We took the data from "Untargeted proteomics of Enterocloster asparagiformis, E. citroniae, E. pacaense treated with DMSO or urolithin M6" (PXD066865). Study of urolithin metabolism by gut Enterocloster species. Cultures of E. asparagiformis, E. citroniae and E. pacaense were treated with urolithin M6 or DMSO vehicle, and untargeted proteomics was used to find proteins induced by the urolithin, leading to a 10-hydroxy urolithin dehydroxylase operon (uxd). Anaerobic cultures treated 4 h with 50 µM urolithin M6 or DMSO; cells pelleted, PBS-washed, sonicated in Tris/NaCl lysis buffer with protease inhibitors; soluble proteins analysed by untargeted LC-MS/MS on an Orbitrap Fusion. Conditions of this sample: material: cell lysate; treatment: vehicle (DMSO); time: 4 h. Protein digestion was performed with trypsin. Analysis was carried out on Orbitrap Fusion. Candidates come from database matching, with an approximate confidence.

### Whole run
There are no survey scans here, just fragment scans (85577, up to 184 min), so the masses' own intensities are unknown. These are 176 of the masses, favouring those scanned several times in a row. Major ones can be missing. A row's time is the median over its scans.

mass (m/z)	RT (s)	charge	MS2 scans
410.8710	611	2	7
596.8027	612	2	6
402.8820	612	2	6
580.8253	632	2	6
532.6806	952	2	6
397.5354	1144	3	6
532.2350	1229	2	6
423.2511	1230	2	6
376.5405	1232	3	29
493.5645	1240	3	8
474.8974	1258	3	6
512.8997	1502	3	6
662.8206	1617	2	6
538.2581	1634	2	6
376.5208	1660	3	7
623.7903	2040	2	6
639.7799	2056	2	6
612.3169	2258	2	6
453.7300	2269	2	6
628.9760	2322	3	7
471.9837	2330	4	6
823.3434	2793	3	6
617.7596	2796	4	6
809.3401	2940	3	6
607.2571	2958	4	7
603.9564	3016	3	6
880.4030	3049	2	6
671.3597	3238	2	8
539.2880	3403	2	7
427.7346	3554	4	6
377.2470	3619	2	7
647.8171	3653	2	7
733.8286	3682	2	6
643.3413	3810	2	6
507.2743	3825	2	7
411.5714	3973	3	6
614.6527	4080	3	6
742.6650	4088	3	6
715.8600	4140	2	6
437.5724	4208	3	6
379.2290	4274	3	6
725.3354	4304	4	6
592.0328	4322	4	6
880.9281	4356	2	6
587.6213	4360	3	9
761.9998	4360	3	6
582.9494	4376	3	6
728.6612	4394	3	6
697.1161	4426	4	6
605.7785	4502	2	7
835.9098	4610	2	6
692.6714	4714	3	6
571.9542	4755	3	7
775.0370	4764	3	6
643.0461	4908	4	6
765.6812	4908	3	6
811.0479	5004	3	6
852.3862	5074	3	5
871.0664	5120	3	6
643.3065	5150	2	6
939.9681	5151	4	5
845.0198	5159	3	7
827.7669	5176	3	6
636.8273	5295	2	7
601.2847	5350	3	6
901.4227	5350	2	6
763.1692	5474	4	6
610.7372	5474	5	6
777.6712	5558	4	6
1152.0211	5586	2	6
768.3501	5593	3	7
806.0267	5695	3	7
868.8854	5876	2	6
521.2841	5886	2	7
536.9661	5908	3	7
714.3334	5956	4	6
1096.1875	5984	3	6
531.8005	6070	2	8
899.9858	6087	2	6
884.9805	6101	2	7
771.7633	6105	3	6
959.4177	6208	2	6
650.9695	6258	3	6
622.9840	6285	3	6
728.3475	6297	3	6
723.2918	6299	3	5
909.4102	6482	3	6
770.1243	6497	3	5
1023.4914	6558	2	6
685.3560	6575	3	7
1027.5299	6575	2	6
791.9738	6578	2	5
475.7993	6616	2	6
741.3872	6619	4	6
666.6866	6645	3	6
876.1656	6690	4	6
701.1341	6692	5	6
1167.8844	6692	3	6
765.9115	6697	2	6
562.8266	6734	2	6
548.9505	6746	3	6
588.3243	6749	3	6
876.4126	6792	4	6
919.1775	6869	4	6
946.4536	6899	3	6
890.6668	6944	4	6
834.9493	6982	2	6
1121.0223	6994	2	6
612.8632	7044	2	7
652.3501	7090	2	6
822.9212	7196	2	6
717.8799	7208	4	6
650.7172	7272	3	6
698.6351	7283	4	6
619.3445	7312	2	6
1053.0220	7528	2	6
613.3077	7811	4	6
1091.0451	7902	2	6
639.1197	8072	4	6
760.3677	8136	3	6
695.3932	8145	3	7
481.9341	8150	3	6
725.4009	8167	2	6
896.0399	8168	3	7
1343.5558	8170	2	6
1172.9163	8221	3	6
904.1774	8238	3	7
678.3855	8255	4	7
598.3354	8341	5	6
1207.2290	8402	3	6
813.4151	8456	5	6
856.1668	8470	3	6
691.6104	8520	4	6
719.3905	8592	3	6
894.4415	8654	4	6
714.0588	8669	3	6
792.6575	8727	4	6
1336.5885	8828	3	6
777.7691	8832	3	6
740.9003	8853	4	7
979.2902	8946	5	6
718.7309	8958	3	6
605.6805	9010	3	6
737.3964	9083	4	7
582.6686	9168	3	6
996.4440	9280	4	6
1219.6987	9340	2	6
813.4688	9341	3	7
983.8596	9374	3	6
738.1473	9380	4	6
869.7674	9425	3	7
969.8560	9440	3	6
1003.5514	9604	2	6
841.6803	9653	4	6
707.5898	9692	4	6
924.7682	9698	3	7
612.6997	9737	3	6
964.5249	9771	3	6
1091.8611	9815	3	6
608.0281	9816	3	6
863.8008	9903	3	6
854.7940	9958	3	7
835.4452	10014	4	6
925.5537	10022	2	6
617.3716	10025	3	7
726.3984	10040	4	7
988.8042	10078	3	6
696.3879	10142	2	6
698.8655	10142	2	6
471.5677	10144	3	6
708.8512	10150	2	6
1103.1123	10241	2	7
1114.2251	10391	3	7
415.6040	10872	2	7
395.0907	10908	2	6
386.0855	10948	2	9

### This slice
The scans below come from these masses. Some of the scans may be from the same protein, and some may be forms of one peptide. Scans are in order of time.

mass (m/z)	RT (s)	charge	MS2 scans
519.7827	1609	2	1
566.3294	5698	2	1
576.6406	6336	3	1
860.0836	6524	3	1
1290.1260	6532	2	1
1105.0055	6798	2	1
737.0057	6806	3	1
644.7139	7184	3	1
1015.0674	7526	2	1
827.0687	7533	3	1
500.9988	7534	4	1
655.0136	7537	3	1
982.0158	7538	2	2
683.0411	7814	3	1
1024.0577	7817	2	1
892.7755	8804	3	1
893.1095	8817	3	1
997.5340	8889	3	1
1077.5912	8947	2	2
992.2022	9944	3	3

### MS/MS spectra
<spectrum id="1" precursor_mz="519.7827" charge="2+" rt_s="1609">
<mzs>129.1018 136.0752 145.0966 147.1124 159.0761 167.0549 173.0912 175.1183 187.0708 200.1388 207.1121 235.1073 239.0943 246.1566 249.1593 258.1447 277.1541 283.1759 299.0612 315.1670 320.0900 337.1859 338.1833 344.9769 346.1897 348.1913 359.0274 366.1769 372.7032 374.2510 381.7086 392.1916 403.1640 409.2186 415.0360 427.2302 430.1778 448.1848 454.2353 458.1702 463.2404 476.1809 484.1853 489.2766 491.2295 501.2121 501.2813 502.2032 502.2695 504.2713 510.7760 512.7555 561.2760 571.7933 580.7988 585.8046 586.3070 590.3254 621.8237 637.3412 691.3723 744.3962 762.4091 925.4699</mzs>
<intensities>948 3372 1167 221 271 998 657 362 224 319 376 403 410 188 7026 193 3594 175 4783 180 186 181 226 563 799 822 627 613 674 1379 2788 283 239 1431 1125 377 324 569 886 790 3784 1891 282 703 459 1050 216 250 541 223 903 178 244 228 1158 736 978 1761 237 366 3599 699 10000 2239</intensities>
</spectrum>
Leading candidate: IYATTDKAR
Estimated confidence: 0.99
From: Glucose-6-phosphate isomerase (pgi, C0CUR2, [Clostridium] asparagiforme)
Peak labels:
- y1 +R, 175.1183
- y2 +A, 246.1566
- y3 +K, 374.2510
- y4 +D, 489.2766
- y5 +T, 590.3254
- y6 +T, 691.3723
- y6++, 346.1897
- y7 +A, 762.4091
- y7++, 381.7086
- y8 +Y, 925.4699
- y8++, 463.2404
- b2 +IY, 277.1541
- b3 +A, 348.1913
- y6-H2O++, 337.1859
- y7-H2O, 744.3962
- y7-H2O++, 372.7032
- y8-H2O++, 454.2353
- a2, 249.1593
- p-H2O++, 510.7760
- internal AT-CO, 145.0966
- internal AT, 173.0912
- internal KA, 200.1388
- internal YA-CO, 207.1121
- internal YA, 235.1073
- internal DKA, 315.1670
- imm(Y), 136.0752

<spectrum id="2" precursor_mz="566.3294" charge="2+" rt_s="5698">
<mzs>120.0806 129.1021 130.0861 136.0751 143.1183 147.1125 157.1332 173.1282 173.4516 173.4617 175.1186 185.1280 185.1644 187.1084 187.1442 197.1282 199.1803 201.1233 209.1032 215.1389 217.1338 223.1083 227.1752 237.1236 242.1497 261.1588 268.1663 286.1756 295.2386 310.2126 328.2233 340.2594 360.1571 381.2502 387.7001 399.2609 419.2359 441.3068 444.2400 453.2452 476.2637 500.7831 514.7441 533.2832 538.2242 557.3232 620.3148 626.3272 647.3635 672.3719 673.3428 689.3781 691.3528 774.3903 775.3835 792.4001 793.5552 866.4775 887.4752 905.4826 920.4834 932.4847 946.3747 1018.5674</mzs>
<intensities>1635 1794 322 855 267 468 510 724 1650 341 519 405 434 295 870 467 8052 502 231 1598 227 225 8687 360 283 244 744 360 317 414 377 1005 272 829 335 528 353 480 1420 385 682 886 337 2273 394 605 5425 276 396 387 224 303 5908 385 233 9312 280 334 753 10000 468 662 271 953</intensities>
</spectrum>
Leading candidate: ILLTASGGPFR
Estimated confidence: 0.99
From: 1-deoxy-D-xylulose 5-phosphate reductoisomerase (dxr, A0ABV2G5J9, Enterocloster citroniae)
Peak labels:
- y1 +R, 175.1186
- y3 +PF, 419.2359
- y4 +G, 476.2637
- y5 +G, 533.2832
- y6 +S, 620.3148
- y7 +A, 691.3528
- y8 +T, 792.4001
- y9 +L, 905.4826
- y9++, 453.2452
- y10 +L, 1018.5674
- b2 +IL, 227.1752
- b3 +L, 340.2594
- b4 +T, 441.3068
- y7-H2O, 673.3428
- y8-H2O, 774.3903
- y8-H2O++, 387.7001
- y9-H2O, 887.4752
- y9-H2O++, 444.2400
- y10-H2O++, 500.7831
- a2, 199.1803
- p-H2O++, 557.3232
- internal LT-CO, 187.1442
- internal LT-H2O, 197.1282
- internal LT, 215.1389
- internal LTA-H2O, 268.1663
- internal LTA, 286.1756
- internal LLT-H2O, 310.2126
- internal LLT, 328.2233
- internal LLTA, 399.2609
- imm(F), 120.0806

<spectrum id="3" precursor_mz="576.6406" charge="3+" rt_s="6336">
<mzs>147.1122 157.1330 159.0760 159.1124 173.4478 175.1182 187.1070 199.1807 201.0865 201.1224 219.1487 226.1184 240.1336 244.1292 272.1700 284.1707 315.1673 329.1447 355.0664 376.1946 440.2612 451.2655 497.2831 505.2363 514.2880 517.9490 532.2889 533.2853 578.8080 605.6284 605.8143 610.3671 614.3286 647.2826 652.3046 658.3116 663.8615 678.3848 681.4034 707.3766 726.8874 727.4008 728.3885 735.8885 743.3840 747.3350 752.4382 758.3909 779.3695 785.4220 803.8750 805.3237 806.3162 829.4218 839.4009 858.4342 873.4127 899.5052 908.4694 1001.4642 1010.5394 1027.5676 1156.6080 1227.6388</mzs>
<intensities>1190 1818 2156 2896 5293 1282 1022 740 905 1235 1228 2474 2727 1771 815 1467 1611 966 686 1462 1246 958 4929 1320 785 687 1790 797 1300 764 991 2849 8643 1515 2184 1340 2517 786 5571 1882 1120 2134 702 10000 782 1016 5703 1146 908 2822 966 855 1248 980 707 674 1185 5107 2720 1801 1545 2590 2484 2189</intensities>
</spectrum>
Leading candidate: ASVGSVAEQFAALGGVHK
Estimated confidence: 0.99
From: Cof-like hydrolase (CLOSTASPAR_04012, C0D419, [Clostridium] asparagiforme)
Peak labels:
- y1 +K, 147.1122
- y2 +H, 284.1707
- y4 +GV, 440.2612
- y5 +G, 497.2831
- y6 +L, 610.3671
- y7 +A, 681.4034
- y8 +A, 752.4382
- y9 +F, 899.5052
- y10 +Q, 1027.5676
- y10++, 514.2880
- y11 +E, 1156.6080
- y11++, 578.8080
- y12 +A, 1227.6388
- y12++, 614.3286
- y13++ +V, 663.8615
- y14++ +S, 707.3766
- y15++ +G, 735.8885
- y16++ +V, 785.4220
- b2 +AS, 159.0760
- b4 +VG, 315.1673
- y10-NH3, 1010.5394
- y12-NH3++, 605.8143
- y15-H2O++, 726.8874
- b3-H2O, 240.1336
- internal SV-CO, 159.1124
- internal SV, 187.1070
- internal AE, 201.0865
- internal SVG-H2O, 226.1184
- internal SVG, 244.1292
- internal AEQ, 329.1447

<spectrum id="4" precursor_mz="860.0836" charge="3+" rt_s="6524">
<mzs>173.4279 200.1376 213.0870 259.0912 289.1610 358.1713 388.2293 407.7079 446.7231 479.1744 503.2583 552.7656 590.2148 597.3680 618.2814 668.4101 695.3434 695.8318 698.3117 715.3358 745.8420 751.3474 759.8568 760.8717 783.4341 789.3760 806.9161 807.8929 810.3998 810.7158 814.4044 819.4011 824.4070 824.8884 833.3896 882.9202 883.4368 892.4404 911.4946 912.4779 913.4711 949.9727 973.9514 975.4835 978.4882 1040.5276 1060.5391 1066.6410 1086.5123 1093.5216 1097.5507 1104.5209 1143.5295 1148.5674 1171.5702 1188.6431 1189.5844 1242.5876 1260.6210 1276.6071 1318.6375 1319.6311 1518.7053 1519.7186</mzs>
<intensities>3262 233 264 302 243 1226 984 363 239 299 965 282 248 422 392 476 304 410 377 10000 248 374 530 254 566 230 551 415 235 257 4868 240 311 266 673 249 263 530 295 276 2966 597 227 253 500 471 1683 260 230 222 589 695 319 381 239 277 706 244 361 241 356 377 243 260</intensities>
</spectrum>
Leading candidate: GALKNLADQEGYEEFVVPDDVGGR
Estimated confidence: 0.99
From: Glucose-6-phosphate isomerase (pgi, C0CUR2, [Clostridium] asparagiforme)
Peak labels:
- y3 +GGR, 289.1610
- y4 +V, 388.2293
- y5 +D, 503.2583
- y6 +D, 618.2814
- y7 +P, 715.3358
- y7++, 358.1713
- y8 +V, 814.4044
- y8++, 407.7079
- y9 +V, 913.4711
- y10 +F, 1060.5391
- y11 +E, 1189.5844
- y12 +E, 1318.6375
- b6, 597.3680
- b7 +A, 668.4101
- b8 +D, 783.4341
- b9 +Q, 911.4946
- b10 +E, 1040.5276
- b11 +G, 1097.5507
- b12 +Y, 1260.6210
- b14 +EE, 1518.7053
- b14++, 759.8568
- b15++ +F, 833.3896
- b16++ +V, 882.9202
- y7-NH3, 698.3117
- y11-H2O, 1171.5702
- b14-NH3++, 751.3474
- internal PD, 213.0870
- internal EE, 259.0912
- internal EGYE, 479.1744
- y12 isotope, 1319.6311
- b14 isotope, 1519.7186

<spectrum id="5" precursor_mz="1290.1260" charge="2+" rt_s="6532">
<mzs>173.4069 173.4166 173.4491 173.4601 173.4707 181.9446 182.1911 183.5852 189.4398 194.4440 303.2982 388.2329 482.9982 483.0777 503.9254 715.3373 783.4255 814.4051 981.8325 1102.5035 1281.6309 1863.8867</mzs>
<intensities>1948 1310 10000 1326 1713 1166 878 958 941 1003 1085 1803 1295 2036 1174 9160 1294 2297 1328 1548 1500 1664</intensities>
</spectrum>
Leading candidate: GALKNLADQEGYEEFVVPDDVGGR isolated at M+1
Estimated confidence: 0.50
Alternative assignments: GALKNLADEEGYEEFVVPDDVGGR, probability 0.05
The evidence is split between these peptides.
From: Glucose-6-phosphate isomerase (pgi, C0CUR2, [Clostridium] asparagiforme), if the peptide is right
Peak labels (top candidate):
- y4, 388.2329
- y7 +PDD, 715.3373
- y8 +V, 814.4051
- b8, 783.4255
- b17, 1863.8867

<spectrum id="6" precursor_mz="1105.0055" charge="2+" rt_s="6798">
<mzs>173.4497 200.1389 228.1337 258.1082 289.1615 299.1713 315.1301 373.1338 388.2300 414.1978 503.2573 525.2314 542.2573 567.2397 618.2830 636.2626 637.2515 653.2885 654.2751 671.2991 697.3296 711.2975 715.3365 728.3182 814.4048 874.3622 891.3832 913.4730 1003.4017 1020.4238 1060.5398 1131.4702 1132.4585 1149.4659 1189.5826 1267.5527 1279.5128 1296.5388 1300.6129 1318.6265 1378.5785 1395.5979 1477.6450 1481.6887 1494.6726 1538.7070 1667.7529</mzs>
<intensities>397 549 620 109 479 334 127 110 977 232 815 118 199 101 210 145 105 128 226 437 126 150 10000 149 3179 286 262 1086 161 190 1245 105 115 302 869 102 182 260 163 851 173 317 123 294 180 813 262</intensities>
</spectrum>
Relative to scan 4, this peptide measures about 369.23 Da lighter. Recurring here: scan 4's y5, y6, y7, y8, y9, y10, y11 and y12. Shifted by that mass: scan 4's b6 to 228.1337 (b2 here), b7 to 299.1713 (b3 here), b8 to 414.1978 (b4 here), b9 to 542.2573 (b5 here), b10 to 671.2991 (b6 here).
Leading candidate: NLADQEGYEEFVVPDDVGGR
Estimated confidence: 0.99
From: Glucose-6-phosphate isomerase (pgi, C0CUR2, [Clostridium] asparagiforme)
Peak labels:
- y3 +GGR, 289.1615
- y4 +V, 388.2300
- y5 +D, 503.2573
- y6 +D, 618.2830
- y7 +P, 715.3365
- y8 +V, 814.4048
- y9 +V, 913.4730
- y10 +F, 1060.5398
- y11 +E, 1189.5826
- y12 +E, 1318.6265
- y13 +Y, 1481.6887
- y14 +G, 1538.7070
- y15 +E, 1667.7529
- b2 +NL, 228.1337
- b3 +A, 299.1713
- b4 +D, 414.1978
- b5 +Q, 542.2573
- b6 +E, 671.2991
- b7 +G, 728.3182
- b8 +Y, 891.3832
- b9 +E, 1020.4238
- b10 +E, 1149.4659
- b11 +F, 1296.5388
- b12 +V, 1395.5979
- b13 +V, 1494.6726
- y7-H2O, 697.3296
- y12-H2O, 1300.6129
- b5-NH3, 525.2314
- b6-H2O, 653.2885
- b6-NH3, 654.2751
- b7-NH3, 711.2975
- b8-NH3, 874.3622
- b9-NH3, 1003.4017
- b11-NH3, 1279.5128
- b12-NH3, 1378.5785
- b13-NH3, 1477.6450
- a2, 200.1389
- internal QE, 258.1082
- internal ADQ, 315.1301
- internal DQE, 373.1338

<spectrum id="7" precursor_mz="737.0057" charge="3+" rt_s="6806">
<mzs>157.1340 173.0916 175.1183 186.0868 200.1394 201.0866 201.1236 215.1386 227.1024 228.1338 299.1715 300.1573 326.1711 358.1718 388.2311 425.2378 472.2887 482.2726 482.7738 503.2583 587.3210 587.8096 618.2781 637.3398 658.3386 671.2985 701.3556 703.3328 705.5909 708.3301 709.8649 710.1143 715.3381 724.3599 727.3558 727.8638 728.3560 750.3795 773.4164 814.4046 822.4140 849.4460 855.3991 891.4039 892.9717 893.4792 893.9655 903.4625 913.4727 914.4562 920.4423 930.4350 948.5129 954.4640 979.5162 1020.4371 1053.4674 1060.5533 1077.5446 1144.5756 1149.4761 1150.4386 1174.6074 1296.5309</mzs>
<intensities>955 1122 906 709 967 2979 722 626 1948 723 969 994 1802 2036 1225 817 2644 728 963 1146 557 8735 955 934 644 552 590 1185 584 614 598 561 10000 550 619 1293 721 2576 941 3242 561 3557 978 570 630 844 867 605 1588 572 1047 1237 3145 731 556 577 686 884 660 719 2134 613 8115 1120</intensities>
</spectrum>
Same neutral mass as scan 6, at another charge and at about the same time. Recurring here: scan 6's b11, y4, y5, y6, y7, y8, y9 and y10.
Leading candidate: NLADQEGYEEFVVPDDVGGR
Estimated confidence: 0.99
From: Glucose-6-phosphate isomerase (pgi, C0CUR2, [Clostridium] asparagiforme)
Peak labels:
- y1 +R, 175.1183
- y4 +VGG, 388.2311
- y5 +D, 503.2583
- y6 +D, 618.2781
- y7 +P, 715.3381
- y7++, 358.1718
- y8 +V, 814.4046
- y9 +V, 913.4727
- y10 +F, 1060.5533
- b2 +NL, 228.1338
- b3 +A, 299.1715
- b6 +DQE, 671.2985
- b9 +GYE, 1020.4371
- b10 +E, 1149.4761
- b11 +F, 1296.5309
- a2, 200.1394
- internal LAD, 300.1573

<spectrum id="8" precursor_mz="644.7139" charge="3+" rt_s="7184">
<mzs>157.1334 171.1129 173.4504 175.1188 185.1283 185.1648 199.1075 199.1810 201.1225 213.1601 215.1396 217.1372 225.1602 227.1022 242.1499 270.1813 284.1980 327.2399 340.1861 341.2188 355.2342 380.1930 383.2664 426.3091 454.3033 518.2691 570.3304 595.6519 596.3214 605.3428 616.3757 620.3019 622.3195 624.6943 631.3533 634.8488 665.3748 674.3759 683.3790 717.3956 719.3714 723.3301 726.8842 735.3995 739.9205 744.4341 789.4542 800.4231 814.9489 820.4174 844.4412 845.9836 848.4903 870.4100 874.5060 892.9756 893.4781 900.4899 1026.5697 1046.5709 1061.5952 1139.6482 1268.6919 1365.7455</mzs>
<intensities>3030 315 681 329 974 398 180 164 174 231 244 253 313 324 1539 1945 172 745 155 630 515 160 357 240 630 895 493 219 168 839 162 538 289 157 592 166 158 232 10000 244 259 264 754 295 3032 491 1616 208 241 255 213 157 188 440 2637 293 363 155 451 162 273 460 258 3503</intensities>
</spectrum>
Leading candidate: no confident match

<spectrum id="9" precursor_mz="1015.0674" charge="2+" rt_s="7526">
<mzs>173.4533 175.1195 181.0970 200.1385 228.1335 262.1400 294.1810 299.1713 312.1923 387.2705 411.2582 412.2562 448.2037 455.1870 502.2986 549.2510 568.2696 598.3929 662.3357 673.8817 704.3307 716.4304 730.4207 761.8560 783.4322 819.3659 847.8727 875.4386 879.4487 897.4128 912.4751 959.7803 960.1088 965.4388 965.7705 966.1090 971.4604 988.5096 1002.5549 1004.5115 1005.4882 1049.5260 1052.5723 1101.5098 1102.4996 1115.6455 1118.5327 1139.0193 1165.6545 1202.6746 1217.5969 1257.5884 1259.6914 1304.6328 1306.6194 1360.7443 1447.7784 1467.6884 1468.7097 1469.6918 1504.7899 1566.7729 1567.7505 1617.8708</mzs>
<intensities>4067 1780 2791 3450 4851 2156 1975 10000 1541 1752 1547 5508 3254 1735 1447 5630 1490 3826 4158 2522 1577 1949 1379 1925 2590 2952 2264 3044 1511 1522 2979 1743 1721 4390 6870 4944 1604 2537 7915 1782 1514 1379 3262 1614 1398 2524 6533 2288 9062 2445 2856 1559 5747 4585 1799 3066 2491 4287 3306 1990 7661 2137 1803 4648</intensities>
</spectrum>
Leading candidate: NIAILGSTGSIGTQTLDIVR
Estimated confidence: 0.99
From: 1-deoxy-D-xylulose 5-phosphate reductoisomerase (dxr, A0ABV2G5J9, Enterocloster citroniae)
Peak labels:
- y1 +R, 175.1195
- y3 +IV, 387.2705
- y4 +D, 502.2986
- y6 +TL, 716.4304
- y9 +GTQ, 1002.5549
- y10 +I, 1115.6455
- y11 +S, 1202.6746
- y12 +G, 1259.6914
- y13 +T, 1360.7443
- y14 +S, 1447.7784
- y15 +G, 1504.7899
- y16 +L, 1617.8708
- b2 +NI, 228.1335
- b3 +A, 299.1713
- b4 +I, 412.2562
- a2, 200.1385
Apparently also in the isolation window: KVVISAPAGNDLPTIVYSVNENVLTADDK, 3+, precursor 1014.87. Ions: y2 262.1400, y4 448.2037, y5 549.2510, b6 598.3929, y6 662.3357, b11 1052.5723, y10 1118.5327, b12 1165.6545, y11 1217.5969, y12 1304.6328, y13 1467.6884, y14 1566.7729

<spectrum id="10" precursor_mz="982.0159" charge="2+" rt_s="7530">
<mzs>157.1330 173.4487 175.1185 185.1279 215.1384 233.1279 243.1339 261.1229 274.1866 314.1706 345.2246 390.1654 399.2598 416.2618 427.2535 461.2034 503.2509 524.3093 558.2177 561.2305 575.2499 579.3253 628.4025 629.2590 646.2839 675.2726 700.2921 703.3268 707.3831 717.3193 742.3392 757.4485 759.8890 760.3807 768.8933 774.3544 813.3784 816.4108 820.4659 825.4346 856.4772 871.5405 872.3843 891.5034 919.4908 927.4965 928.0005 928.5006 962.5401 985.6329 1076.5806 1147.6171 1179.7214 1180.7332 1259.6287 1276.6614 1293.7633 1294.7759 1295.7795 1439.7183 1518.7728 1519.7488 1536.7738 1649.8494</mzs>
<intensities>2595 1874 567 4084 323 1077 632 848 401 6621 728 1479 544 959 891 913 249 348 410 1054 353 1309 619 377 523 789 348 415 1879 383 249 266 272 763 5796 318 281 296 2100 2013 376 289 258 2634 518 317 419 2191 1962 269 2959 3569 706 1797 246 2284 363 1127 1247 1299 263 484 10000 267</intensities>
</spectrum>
Leading candidate: ALELPYEANAALQYAAVR
Estimated confidence: 0.99
From: Glucose-6-phosphate isomerase (pgi, C0CUR2, [Clostridium] asparagiforme)
Peak labels:
- y1 +R, 175.1185
- y2 +V, 274.1866
- y3 +A, 345.2246
- y4 +A, 416.2618
- y5 +Y, 579.3253
- y6 +Q, 707.3831
- y7 +L, 820.4659
- y8 +A, 891.5034
- y9 +A, 962.5401
- y10 +N, 1076.5806
- y11 +A, 1147.6171
- y12 +E, 1276.6614
- y13 +Y, 1439.7183
- y14 +P, 1536.7738
- y14++, 768.8933
- y15 +L, 1649.8494
- y15++, 825.4346
- b2 +AL, 185.1279
- b3 +E, 314.1706
- b4 +L, 427.2535
- b5 +P, 524.3093
- b7 +YE, 816.4108
- y12-NH3, 1259.6287
- y14-H2O, 1518.7728
- y14-NH3, 1519.7488
- y14-H2O++, 759.8890
- y14-NH3++, 760.3807
- a2, 157.1330
- a4, 399.2598
- internal LE-CO, 215.1384
- internal PY-CO, 233.1279
- internal LE, 243.1339
- internal PY, 261.1229
- internal PYE, 390.1654
- internal PYEA, 461.2034
- internal ELPY, 503.2509
- internal PYEANA, 646.2839

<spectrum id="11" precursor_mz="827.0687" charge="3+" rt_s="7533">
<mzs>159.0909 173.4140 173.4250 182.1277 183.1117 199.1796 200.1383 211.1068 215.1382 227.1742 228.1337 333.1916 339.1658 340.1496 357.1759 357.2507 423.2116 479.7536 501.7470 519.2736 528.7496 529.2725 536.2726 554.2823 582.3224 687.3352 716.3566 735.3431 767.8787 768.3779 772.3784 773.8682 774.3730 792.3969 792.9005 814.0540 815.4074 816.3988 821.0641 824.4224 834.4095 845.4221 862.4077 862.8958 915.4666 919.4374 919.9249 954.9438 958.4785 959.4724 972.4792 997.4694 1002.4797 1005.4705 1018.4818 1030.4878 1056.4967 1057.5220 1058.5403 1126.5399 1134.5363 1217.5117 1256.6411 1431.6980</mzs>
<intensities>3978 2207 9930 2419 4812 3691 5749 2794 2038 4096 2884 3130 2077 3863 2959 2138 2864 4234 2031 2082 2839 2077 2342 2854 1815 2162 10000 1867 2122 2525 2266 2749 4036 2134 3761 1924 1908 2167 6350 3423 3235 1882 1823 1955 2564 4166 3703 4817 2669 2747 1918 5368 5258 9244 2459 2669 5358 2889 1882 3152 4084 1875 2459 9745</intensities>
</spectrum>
Leading candidate: QVEITANYEPSLHYVSEWWK
Estimated confidence: 0.99
From: Glucose-6-phosphate isomerase (pgi, C0CUR2, [Clostridium] asparagiforme)
Peak labels:
- y2 +WK, 333.1916
- y3 +W, 519.2736
- y5 +SE, 735.3431
- y6 +V, 834.4095
- y7 +Y, 997.4694
- y8 +H, 1134.5363
- y11 +PSL, 1431.6980
- y11++, 716.3566
- y13++ +YE, 862.4077
- y15++ +AN, 954.9438
- y16++ +T, 1005.4705
- y18++ +EI, 1126.5399
- b2 +QV, 228.1337
- b3 +E, 357.1759
- b8, 919.4374
- y6-H2O, 816.3988
- b2-NH3, 211.1068
- b3-H2O, 339.1658
- b3-NH3, 340.1496
- b5-NH3, 554.2823
- b9-H2O, 1030.4878
- a2, 200.1383
- p-H2O+++, 821.0641
- internal IT, 215.1382
- imm(W), 159.0909

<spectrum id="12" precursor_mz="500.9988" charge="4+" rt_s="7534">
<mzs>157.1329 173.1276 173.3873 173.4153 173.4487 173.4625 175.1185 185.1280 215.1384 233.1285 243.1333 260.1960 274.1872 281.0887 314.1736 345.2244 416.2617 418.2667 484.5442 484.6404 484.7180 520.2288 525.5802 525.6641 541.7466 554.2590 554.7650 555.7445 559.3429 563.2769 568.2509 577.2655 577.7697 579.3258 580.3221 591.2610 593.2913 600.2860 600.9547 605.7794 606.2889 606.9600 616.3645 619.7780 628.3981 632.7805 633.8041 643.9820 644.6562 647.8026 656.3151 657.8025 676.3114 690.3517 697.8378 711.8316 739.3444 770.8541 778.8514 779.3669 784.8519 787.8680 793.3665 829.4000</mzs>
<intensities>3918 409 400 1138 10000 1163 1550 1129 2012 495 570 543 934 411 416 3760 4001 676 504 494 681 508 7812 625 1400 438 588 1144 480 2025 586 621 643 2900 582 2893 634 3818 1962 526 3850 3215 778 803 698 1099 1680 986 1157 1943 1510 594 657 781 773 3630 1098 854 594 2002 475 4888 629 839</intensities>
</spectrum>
Compared with scan 10, the neutral mass is about 37.95 Da heavier. The peaks in common include scan 10's b2, b3, y1, y2, y3, y4 and y5. Moved by the same mass, divided by the ion's charge: that scan's y14++ to 787.8680.
Leading candidate: ALELPYEANAALQYAAVR + a calcium ion in place of two protons (+37.947 Da) (site open)
Estimated confidence: 0.90
From: Glucose-6-phosphate isomerase (pgi, C0CUR2, [Clostridium] asparagiforme)
Peak labels:
- y1 +R, 175.1185
- y2 +V, 274.1872
- y3 +A, 345.2244
- y4 +A, 416.2617
- y5 +Y, 579.3258
- y12++, 657.8025
- y13++ +Y, 739.3444
- y14++ +P, 787.8680
- b2 +AL, 185.1280
- b3 +E, 314.1736
- y6-NH3, 690.3517
- a2, 157.1329

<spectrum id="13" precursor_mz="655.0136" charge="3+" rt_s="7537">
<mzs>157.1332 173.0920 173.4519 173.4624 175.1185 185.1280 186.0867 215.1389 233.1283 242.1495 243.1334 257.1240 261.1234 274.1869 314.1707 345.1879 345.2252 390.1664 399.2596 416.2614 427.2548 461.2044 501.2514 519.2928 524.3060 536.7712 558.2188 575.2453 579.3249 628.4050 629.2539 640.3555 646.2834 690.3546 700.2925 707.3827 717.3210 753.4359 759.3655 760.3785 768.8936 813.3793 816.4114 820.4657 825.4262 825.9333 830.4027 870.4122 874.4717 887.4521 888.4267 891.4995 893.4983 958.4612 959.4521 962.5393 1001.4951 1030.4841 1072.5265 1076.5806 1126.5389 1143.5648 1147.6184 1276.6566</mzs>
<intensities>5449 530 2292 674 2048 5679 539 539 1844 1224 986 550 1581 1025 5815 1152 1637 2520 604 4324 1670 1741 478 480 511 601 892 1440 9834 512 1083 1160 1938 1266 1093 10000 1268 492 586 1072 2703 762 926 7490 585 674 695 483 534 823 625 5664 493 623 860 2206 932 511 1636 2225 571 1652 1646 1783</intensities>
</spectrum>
The same neutral mass as scan 10, in a different charge state and at about the same time. Shared peaks include scan 10's y7, y8, y9, y10, y11, y12, y14++ and y15++.
Leading candidate: ALELPYEANAALQYAAVR
Estimated confidence: 0.99
From: Glucose-6-phosphate isomerase (pgi, C0CUR2, [Clostridium] asparagiforme)
Peak labels:
- y1 +R, 175.1185
- y2 +V, 274.1869
- y3 +A, 345.2252
- y4 +A, 416.2614
- y5 +Y, 579.3249
- y6 +Q, 707.3827
- y7 +L, 820.4657
- y8 +A, 891.4995
- y9 +A, 962.5393
- y10 +N, 1076.5806
- y11 +A, 1147.6184
- y12 +E, 1276.6566
- y14++ +PY, 768.8936
- y15++ +L, 825.4262
- b2 +AL, 185.1280
- b3 +E, 314.1707
- b4 +L, 427.2548
- b5 +P, 524.3060
- b7 +YE, 816.4114
- b8 +A, 887.4521
- b9 +N, 1001.4951
- b10 +A, 1072.5265
- b11 +A, 1143.5648
- y6-NH3, 690.3546
- y8-NH3, 874.4717
- y14-NH3++, 760.3785
- b11-NH3, 1126.5389
- a2, 157.1332
- a4, 399.2596
- internal AN, 186.0867
- internal LE-CO, 215.1389
- internal PY-CO, 233.1283
- internal LQ, 242.1495
- internal LE, 243.1334
- internal ANA, 257.1240
- internal PY, 261.1234
- internal PYE, 390.1664
- internal PYEA, 461.2044
- internal PYEAN, 575.2453
- internal PYEANA, 646.2834
- y15++ isotope, 825.9333

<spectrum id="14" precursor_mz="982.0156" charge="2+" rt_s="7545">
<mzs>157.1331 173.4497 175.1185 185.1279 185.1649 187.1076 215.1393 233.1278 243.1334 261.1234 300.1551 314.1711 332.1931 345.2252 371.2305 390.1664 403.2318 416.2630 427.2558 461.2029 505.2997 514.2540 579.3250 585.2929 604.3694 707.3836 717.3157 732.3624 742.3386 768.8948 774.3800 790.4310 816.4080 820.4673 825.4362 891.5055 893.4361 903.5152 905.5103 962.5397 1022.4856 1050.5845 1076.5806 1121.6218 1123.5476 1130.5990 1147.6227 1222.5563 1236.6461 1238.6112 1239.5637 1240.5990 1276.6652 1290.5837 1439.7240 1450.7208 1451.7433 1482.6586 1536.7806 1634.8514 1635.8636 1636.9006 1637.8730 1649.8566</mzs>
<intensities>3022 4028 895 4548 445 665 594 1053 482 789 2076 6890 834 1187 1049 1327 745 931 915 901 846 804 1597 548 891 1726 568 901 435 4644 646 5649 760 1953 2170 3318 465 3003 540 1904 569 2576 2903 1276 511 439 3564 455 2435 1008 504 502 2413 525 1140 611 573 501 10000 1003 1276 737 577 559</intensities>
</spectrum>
The same precursor as scan 10 and at about the same time. Recurring here: scan 10's y10, y11, y12, y13, y14, y14++, y15 and y15++.
Leading candidate: ALELPYEANAALQYAAVR
Estimated confidence: 0.99
From: Glucose-6-phosphate isomerase (pgi, C0CUR2, [Clostridium] asparagiforme)
Peak labels:
- y1 +R, 175.1185
- y3 +AV, 345.2252
- y4 +A, 416.2630
- y5 +Y, 579.3250
- y6 +Q, 707.3836
- y7 +L, 820.4673
- y8 +A, 891.5055
- y9 +A, 962.5397
- y10 +N, 1076.5806
- y11 +A, 1147.6227
- y12 +E, 1276.6652
- y13 +Y, 1439.7240
- y14 +P, 1536.7806
- y14++, 768.8948
- y15 +L, 1649.8566
- y15++, 825.4362
- b2 +AL, 185.1279
- b3 +E, 314.1711
- b4 +L, 427.2558
- b7 +PYE, 816.4080
- y11-NH3, 1130.5990
- a2, 157.1331
- internal LE-CO, 215.1393
- internal PY-CO, 233.1278
- internal LE, 243.1334
- internal PY, 261.1234
- internal PYE, 390.1664
- internal PYEA, 461.2029

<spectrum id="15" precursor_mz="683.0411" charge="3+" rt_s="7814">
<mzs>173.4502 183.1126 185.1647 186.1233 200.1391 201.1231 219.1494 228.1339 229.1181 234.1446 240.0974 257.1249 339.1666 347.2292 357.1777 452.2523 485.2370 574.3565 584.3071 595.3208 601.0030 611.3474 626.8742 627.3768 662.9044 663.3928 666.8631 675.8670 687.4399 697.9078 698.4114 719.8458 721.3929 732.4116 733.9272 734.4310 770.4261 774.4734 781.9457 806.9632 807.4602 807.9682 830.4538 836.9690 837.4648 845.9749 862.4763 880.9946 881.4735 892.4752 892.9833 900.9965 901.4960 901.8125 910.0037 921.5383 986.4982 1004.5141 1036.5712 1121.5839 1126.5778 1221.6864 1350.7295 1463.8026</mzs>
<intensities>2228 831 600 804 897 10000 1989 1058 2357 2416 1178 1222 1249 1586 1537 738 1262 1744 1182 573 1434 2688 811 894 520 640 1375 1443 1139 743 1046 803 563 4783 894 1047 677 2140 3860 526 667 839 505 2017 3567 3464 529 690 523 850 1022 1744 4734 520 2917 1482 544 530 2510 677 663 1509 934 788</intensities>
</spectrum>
Leading candidate: DLQQVLEGKDFSINIISK
Estimated confidence: 0.99
From: Glucose-6-phosphate isomerase (pgi, C0CUR2, [Clostridium] asparagiforme)
Peak labels:
- y2 +SK, 234.1446
- y3 +I, 347.2292
- y5 +NI, 574.3565
- y6 +I, 687.4399
- y7 +S, 774.4734
- y8 +F, 921.5383
- y9 +D, 1036.5712
- y11 +GK, 1221.6864
- y11++, 611.3474
- y12 +E, 1350.7295
- y12++, 675.8670
- y13 +L, 1463.8026
- y13++, 732.4116
- y14++ +V, 781.9457
- y15++ +Q, 845.9749
- y16++ +Q, 910.0037
- b2 +DL, 229.1181
- b3 +Q, 357.1777
- b4 +Q, 485.2370
- b5 +V, 584.3071
- b10, 1126.5778
- y12-H2O++, 666.8631
- y15-H2O++, 836.9690
- y15-NH3++, 837.4648
- y16-H2O++, 900.9965
- y16-NH3++, 901.4960
- b3-H2O, 339.1666
- a2, 201.1231
- internal GK, 186.1233
- internal QV-CO, 200.1391
- internal QV, 228.1339
- internal QQ, 257.1249

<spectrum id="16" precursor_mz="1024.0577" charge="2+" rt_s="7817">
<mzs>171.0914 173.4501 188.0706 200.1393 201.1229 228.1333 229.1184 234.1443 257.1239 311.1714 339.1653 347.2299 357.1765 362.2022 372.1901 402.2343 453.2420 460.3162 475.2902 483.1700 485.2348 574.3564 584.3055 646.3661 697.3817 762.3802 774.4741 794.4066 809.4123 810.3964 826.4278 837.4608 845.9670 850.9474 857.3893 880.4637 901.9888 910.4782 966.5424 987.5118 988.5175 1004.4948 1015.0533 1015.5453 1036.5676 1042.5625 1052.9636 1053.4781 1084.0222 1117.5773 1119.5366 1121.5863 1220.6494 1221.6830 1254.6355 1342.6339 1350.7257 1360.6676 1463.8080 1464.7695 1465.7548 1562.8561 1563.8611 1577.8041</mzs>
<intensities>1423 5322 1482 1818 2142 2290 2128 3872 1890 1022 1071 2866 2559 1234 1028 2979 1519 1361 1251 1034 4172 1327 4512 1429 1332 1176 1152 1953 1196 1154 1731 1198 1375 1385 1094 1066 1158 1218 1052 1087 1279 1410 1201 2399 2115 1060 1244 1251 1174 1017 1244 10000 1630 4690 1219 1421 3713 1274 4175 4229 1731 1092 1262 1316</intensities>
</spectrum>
The same neutral mass as scan 15, in a different charge state and at about the same time. Recurring here: that scan's y3, y5, y7, y9, y11, y12, y13 and y15++.
Leading candidate: DLQQVLEGKDFSINIISK
Estimated confidence: 0.99
From: Glucose-6-phosphate isomerase (pgi, C0CUR2, [Clostridium] asparagiforme)
Peak labels:
- y2 +SK, 234.1443
- y3 +I, 347.2299
- y4 +I, 460.3162
- y5 +N, 574.3564
- y7 +SI, 774.4741
- y9 +DF, 1036.5676
- y11 +GK, 1221.6830
- y12 +E, 1350.7257
- y13 +L, 1463.8080
- y15++ +QV, 845.9670
- y17++ +LQ, 966.5424
- b2 +DL, 229.1184
- b3 +Q, 357.1765
- b4 +Q, 485.2348
- b5 +V, 584.3055
- b6 +L, 697.3817
- b7 +E, 826.4278
- b12, 1360.6676
- b14++ +IN, 794.4066
- b15++ +I, 850.9474
- y15-NH3++, 837.4608
- b3-H2O, 339.1653
- b7-NH3, 809.4123
- a2, 201.1229
- p-H2O++, 1015.0533
- p-NH3++, 1015.5453
- internal QV-CO, 200.1393
- internal QV, 228.1333
- internal QQ, 257.1239

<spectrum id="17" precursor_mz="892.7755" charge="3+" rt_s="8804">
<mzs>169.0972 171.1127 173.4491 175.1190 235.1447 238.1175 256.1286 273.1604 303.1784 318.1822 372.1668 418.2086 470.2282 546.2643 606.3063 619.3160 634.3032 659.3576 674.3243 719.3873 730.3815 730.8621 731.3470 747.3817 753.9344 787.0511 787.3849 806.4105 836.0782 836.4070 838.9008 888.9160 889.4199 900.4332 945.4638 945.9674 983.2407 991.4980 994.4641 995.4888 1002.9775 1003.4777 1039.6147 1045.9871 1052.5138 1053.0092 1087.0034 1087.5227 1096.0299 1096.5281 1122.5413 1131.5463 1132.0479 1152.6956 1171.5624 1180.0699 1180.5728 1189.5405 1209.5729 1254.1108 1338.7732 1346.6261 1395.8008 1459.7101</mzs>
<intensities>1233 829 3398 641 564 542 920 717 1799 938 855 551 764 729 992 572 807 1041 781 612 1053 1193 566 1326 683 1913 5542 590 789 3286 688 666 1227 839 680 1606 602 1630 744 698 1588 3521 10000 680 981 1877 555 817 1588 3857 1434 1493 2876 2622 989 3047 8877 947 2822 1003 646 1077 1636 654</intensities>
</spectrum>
Leading candidate: GIFPASVDLTTDLHSMGQFIQDGAR
Estimated confidence: 0.99
From: Glucose-6-phosphate isomerase (pgi, C0CUR2, [Clostridium] asparagiforme)
Peak labels:
- y1 +R, 175.1190
- y3 +GA, 303.1784
- y4 +D, 418.2086
- y5 +Q, 546.2643
- y6 +I, 659.3576
- y7 +F, 806.4105
- y9 +GQ, 991.4980
- y10 +M, 1122.5413
- y11 +S, 1209.5729
- y12 +H, 1346.6261
- y13 +L, 1459.7101
- y16++ +TTD, 888.9160
- y17++ +L, 945.4638
- y18++ +D, 1002.9775
- y19++ +V, 1052.5138
- y20++ +S, 1096.0299
- y21++ +A, 1131.5463
- y22++ +P, 1180.0699
- y22+++, 787.0511
- y23+++ +F, 836.0782
- b2 +GI, 171.1127
- b3 +F, 318.1822
- y18-NH3++, 994.4641
- y20-NH3++, 1087.5227
- y22-NH3++, 1171.5624
- internal PAS-H2O, 238.1175
- internal PAS, 256.1286
- internal PASVD, 470.2282
- y16++ isotope, 889.4199
- y18++ isotope, 1003.4777
- y19++ isotope, 1053.0092
- y20++ isotope, 1096.5281
- y21++ isotope, 1132.0479

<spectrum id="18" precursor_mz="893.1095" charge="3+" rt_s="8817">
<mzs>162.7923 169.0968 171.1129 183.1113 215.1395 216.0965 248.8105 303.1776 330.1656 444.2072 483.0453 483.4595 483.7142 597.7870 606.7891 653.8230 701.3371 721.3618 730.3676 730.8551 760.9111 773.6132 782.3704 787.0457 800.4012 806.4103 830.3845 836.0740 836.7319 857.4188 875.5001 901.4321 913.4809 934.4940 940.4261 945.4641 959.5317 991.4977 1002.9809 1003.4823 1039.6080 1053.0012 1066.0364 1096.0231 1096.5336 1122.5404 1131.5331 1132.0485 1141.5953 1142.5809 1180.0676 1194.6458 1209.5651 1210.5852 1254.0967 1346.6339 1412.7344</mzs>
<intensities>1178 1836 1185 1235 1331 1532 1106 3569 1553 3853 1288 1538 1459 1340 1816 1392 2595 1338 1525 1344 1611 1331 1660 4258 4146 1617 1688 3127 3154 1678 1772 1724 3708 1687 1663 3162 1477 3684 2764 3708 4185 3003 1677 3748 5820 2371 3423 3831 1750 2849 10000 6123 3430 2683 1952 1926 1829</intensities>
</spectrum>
Leading candidate: GIFPASVDLTTDLHSMGQFIQDGAR isolated at M+1
Estimated confidence: 0.99
From: Glucose-6-phosphate isomerase (pgi, C0CUR2, [Clostridium] asparagiforme)
Peak labels:
- y3 +GAR, 303.1776
- y7, 806.4103
- y9 +GQ, 991.4977
- y10 +M, 1122.5404
- y11 +S, 1209.5651
- y12 +H, 1346.6339
- y13++ +L, 730.3676
- y17++, 945.4641
- y18++ +D, 1002.9809
- y20++ +SV, 1096.0231
- y21++ +A, 1131.5331
- y22++ +P, 1180.0676
- y22+++, 787.0457
- y23+++ +F, 836.0740
- b2 +GI, 171.1129
- b20++, 1066.0364
- y13-H2O++, 721.3618
- internal DLT, 330.1656
- y18++ isotope, 1003.4823
- y20++ isotope, 1096.5336

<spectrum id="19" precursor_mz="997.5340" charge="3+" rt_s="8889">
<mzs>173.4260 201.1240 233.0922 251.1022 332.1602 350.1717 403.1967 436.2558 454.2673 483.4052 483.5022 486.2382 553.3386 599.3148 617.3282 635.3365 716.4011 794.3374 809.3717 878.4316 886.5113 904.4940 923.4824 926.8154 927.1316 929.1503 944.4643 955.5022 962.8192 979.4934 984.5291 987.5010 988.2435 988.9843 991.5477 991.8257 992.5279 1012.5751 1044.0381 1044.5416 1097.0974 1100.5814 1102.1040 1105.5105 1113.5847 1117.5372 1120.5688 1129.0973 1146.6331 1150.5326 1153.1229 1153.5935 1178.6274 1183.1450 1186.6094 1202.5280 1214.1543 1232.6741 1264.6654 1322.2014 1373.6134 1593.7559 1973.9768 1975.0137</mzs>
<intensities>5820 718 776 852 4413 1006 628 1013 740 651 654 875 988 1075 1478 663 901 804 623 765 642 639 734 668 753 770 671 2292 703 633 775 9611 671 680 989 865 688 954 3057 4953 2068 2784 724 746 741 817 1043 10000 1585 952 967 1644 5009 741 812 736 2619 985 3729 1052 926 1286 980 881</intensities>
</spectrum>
Leading candidate: YSVLTAVGLLPIAVSGADIDKLM(ox)EGAASGR
Estimated confidence: 0.90
From: Glucose-6-phosphate isomerase (pgi, C0CUR2, [Clostridium] asparagiforme)
Peak labels:
- y8, 794.3374
- y11 +DKL, 1150.5326
- y16, 1593.7559
- y20, 1973.9768
- y20++, 987.5010
- y21++ +L, 1044.0381
- y22++ +L, 1100.5814
- y23++ +G, 1129.0973
- y24++ +V, 1178.6274
- y25++ +A, 1214.1543
- y26++ +T, 1264.6654
- b2 +YS, 251.1022
- b3 +V, 350.1717
- b6 +LTA, 635.3365
- y20-CH4SO++, 955.5022
- y23-CH4SO++, 1097.0974
- y23-NH3++, 1120.5688
- y24-CH4SO++, 1146.6331
- y26-CH4SO++, 1232.6741
- b2-H2O, 233.0922
- b3-H2O, 332.1602
- b6-H2O, 617.3282
- b7-H2O, 716.4011
- b9-H2O, 886.5113
- p-H2O+++, 991.5477
- y21++ isotope, 1044.5416

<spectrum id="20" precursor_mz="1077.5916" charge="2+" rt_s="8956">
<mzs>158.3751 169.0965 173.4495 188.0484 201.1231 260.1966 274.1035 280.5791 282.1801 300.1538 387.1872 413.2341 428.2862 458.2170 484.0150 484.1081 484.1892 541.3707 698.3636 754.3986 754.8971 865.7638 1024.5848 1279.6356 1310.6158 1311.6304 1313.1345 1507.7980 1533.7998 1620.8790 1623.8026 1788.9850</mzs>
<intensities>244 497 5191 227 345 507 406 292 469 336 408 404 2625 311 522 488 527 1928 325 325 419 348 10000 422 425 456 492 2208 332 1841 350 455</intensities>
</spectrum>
Leading candidate: not identified

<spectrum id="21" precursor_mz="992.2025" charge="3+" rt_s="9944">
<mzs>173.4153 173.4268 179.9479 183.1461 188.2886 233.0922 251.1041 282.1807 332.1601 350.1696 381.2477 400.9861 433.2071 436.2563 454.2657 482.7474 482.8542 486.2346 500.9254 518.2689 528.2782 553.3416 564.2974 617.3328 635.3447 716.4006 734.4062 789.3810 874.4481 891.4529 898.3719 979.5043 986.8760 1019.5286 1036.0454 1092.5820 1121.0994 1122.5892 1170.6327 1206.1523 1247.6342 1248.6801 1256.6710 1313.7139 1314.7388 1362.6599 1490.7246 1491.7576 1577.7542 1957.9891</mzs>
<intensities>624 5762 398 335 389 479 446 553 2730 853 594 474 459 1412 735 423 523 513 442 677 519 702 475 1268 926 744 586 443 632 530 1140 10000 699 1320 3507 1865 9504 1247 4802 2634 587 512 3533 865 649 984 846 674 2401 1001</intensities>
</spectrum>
Relative to scan 19, the neutral mass is about 15.99 Da lighter. Recurring here: that scan's b2, b3 and b6. Shifted by that mass, divided by the ion's charge: that scan's y16 to 1577.7542, y20 to 1957.9891, y20++ to 979.5043, y21++ to 1036.0454, y22++ to 1092.5820.
Leading candidate: YSVLTAVGLLPIAVSGADIDKLMEGAASGR
Estimated confidence: 0.99
From: Glucose-6-phosphate isomerase (pgi, C0CUR2, [Clostridium] asparagiforme)
Peak labels:
- y6, 518.2689
- y10, 1019.5286
- y12 +ID, 1247.6342
- y13 +D, 1362.6599
- y15 +GA, 1490.7246
- y16 +S, 1577.7542
- y16++, 789.3810
- y18++ +AV, 874.4481
- y20 +PI, 1957.9891
- y20++, 979.5043
- y21++ +L, 1036.0454
- y22++ +L, 1092.5820
- y23++ +G, 1121.0994
- y24++ +V, 1170.6327
- y25++ +A, 1206.1523
- y26++ +T, 1256.6710
- b2 +YS, 251.1041
- b3 +V, 350.1696
- b5 +LT, 564.2974
- b6 +A, 635.3447
- b7 +V, 734.4062
- b2-H2O, 233.0922
- b3-H2O, 332.1601
- b6-H2O, 617.3328
- b7-H2O, 716.4006
- b25-H2O++, 1248.6801
- internal PIA, 282.1807
- internal GLLP, 381.2477

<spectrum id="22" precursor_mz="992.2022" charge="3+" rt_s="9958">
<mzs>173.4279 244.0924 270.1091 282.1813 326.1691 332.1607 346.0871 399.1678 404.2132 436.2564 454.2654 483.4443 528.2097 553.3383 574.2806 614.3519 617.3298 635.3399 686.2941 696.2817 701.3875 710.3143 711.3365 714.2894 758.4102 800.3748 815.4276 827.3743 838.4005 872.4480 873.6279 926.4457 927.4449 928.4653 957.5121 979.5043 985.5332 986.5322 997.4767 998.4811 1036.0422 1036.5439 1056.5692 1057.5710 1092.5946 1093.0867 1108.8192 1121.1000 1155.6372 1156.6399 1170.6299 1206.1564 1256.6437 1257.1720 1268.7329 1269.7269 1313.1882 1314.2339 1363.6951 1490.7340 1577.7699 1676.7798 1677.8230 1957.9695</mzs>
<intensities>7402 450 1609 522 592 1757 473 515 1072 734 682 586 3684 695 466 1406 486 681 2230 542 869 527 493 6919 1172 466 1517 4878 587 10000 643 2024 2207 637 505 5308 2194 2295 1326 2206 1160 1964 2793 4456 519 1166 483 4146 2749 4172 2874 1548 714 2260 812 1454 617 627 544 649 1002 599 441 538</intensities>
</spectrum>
Same precursor as scan 21 and at about the same time. Recurring here: scan 21's y16, y20, y20++, y21++, y22++, y23++, y24++ and y25++.
Leading candidate: YSVLTAVGLLPIAVSGADIDKLMEGAASGR
Estimated confidence: 0.90
From: Glucose-6-phosphate isomerase (pgi, C0CUR2, [Clostridium] asparagiforme)
Peak labels:
- y15, 1490.7340
- y16 +S, 1577.7699
- y20, 1957.9695
- y20++, 979.5043
- y21++ +L, 1036.0422
- y22++ +L, 1092.5946
- y23++ +G, 1121.1000
- y24++ +V, 1170.6299
- y25++ +A, 1206.1564
- b6, 635.3399
- b3-H2O, 332.1607
- b6-H2O, 617.3298
- b23-H2O++, 1155.6372
- b28-NH3++, 1363.6951
- p-NH3+++, 986.5322
- internal GAD, 244.0924
- internal PIA, 282.1813
- y21++ isotope, 1036.5439
- y22++ isotope, 1093.0867

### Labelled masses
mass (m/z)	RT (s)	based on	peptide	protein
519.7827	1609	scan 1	IYATTDKAR	pgi
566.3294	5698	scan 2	ILLTASGGPFR	dxr
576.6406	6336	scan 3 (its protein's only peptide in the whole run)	ASVGSVAEQFAALGGVHK	Cof-like hydrolase (C0D419) (rests on one peptide)
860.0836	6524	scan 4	GALKNLADQEGYEEFVVPDDVGGR	pgi
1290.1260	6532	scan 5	GALKNLADQEGYEEFVVPDDVGGR isolated at M+1 (uncertain)	pgi, if the peptide is right
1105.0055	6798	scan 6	NLADQEGYEEFVVPDDVGGR	pgi
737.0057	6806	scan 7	NLADQEGYEEFVVPDDVGGR	pgi
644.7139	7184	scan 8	unlabelled	-
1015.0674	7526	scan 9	NIAILGSTGSIGTQTLDIVR	dxr
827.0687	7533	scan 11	QVEITANYEPSLHYVSEWWK	pgi
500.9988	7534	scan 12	ALELPYEANAALQYAAVR, carrying a calcium ion in place of two protons (+37.947 Da) at an undetermined site	pgi
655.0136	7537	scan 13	ALELPYEANAALQYAAVR	pgi
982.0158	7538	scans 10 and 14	ALELPYEANAALQYAAVR	pgi
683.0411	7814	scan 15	DLQQVLEGKDFSINIISK	pgi
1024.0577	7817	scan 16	DLQQVLEGKDFSINIISK	pgi
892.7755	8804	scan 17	GIFPASVDLTTDLHSMGQFIQDGAR	pgi
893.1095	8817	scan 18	GIFPASVDLTTDLHSMGQFIQDGAR isolated at M+1	pgi
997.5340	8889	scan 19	YSVLTAVGLLPIAVSGADIDKLM(ox)EGAASGR	pgi
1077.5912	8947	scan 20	unlabelled	-
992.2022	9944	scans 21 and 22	YSVLTAVGLLPIAVSGADIDKLMEGAASGR	pgi

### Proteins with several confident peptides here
- Scans 1, 4, 6, 7, 10, 11, 12, 13, 14, 15, 16, 17, 18, 19, 21 and 22: 8 peptides of Glucose-6-phosphate isomerase (pgi, C0CUR2, [Clostridium] asparagiforme). These scans cover residues 142-159, 190-252, 255-272, 281-300 and 313-337 of its 463 residues. Scan 5 may belong here too.
- Scans 2 and 9: 2 peptides of 1-deoxy-D-xylulose 5-phosphate reductoisomerase (dxr, A0ABV2G5J9, Enterocloster citroniae). These scans cover residues 4-23 and 169-179 of its 383 residues.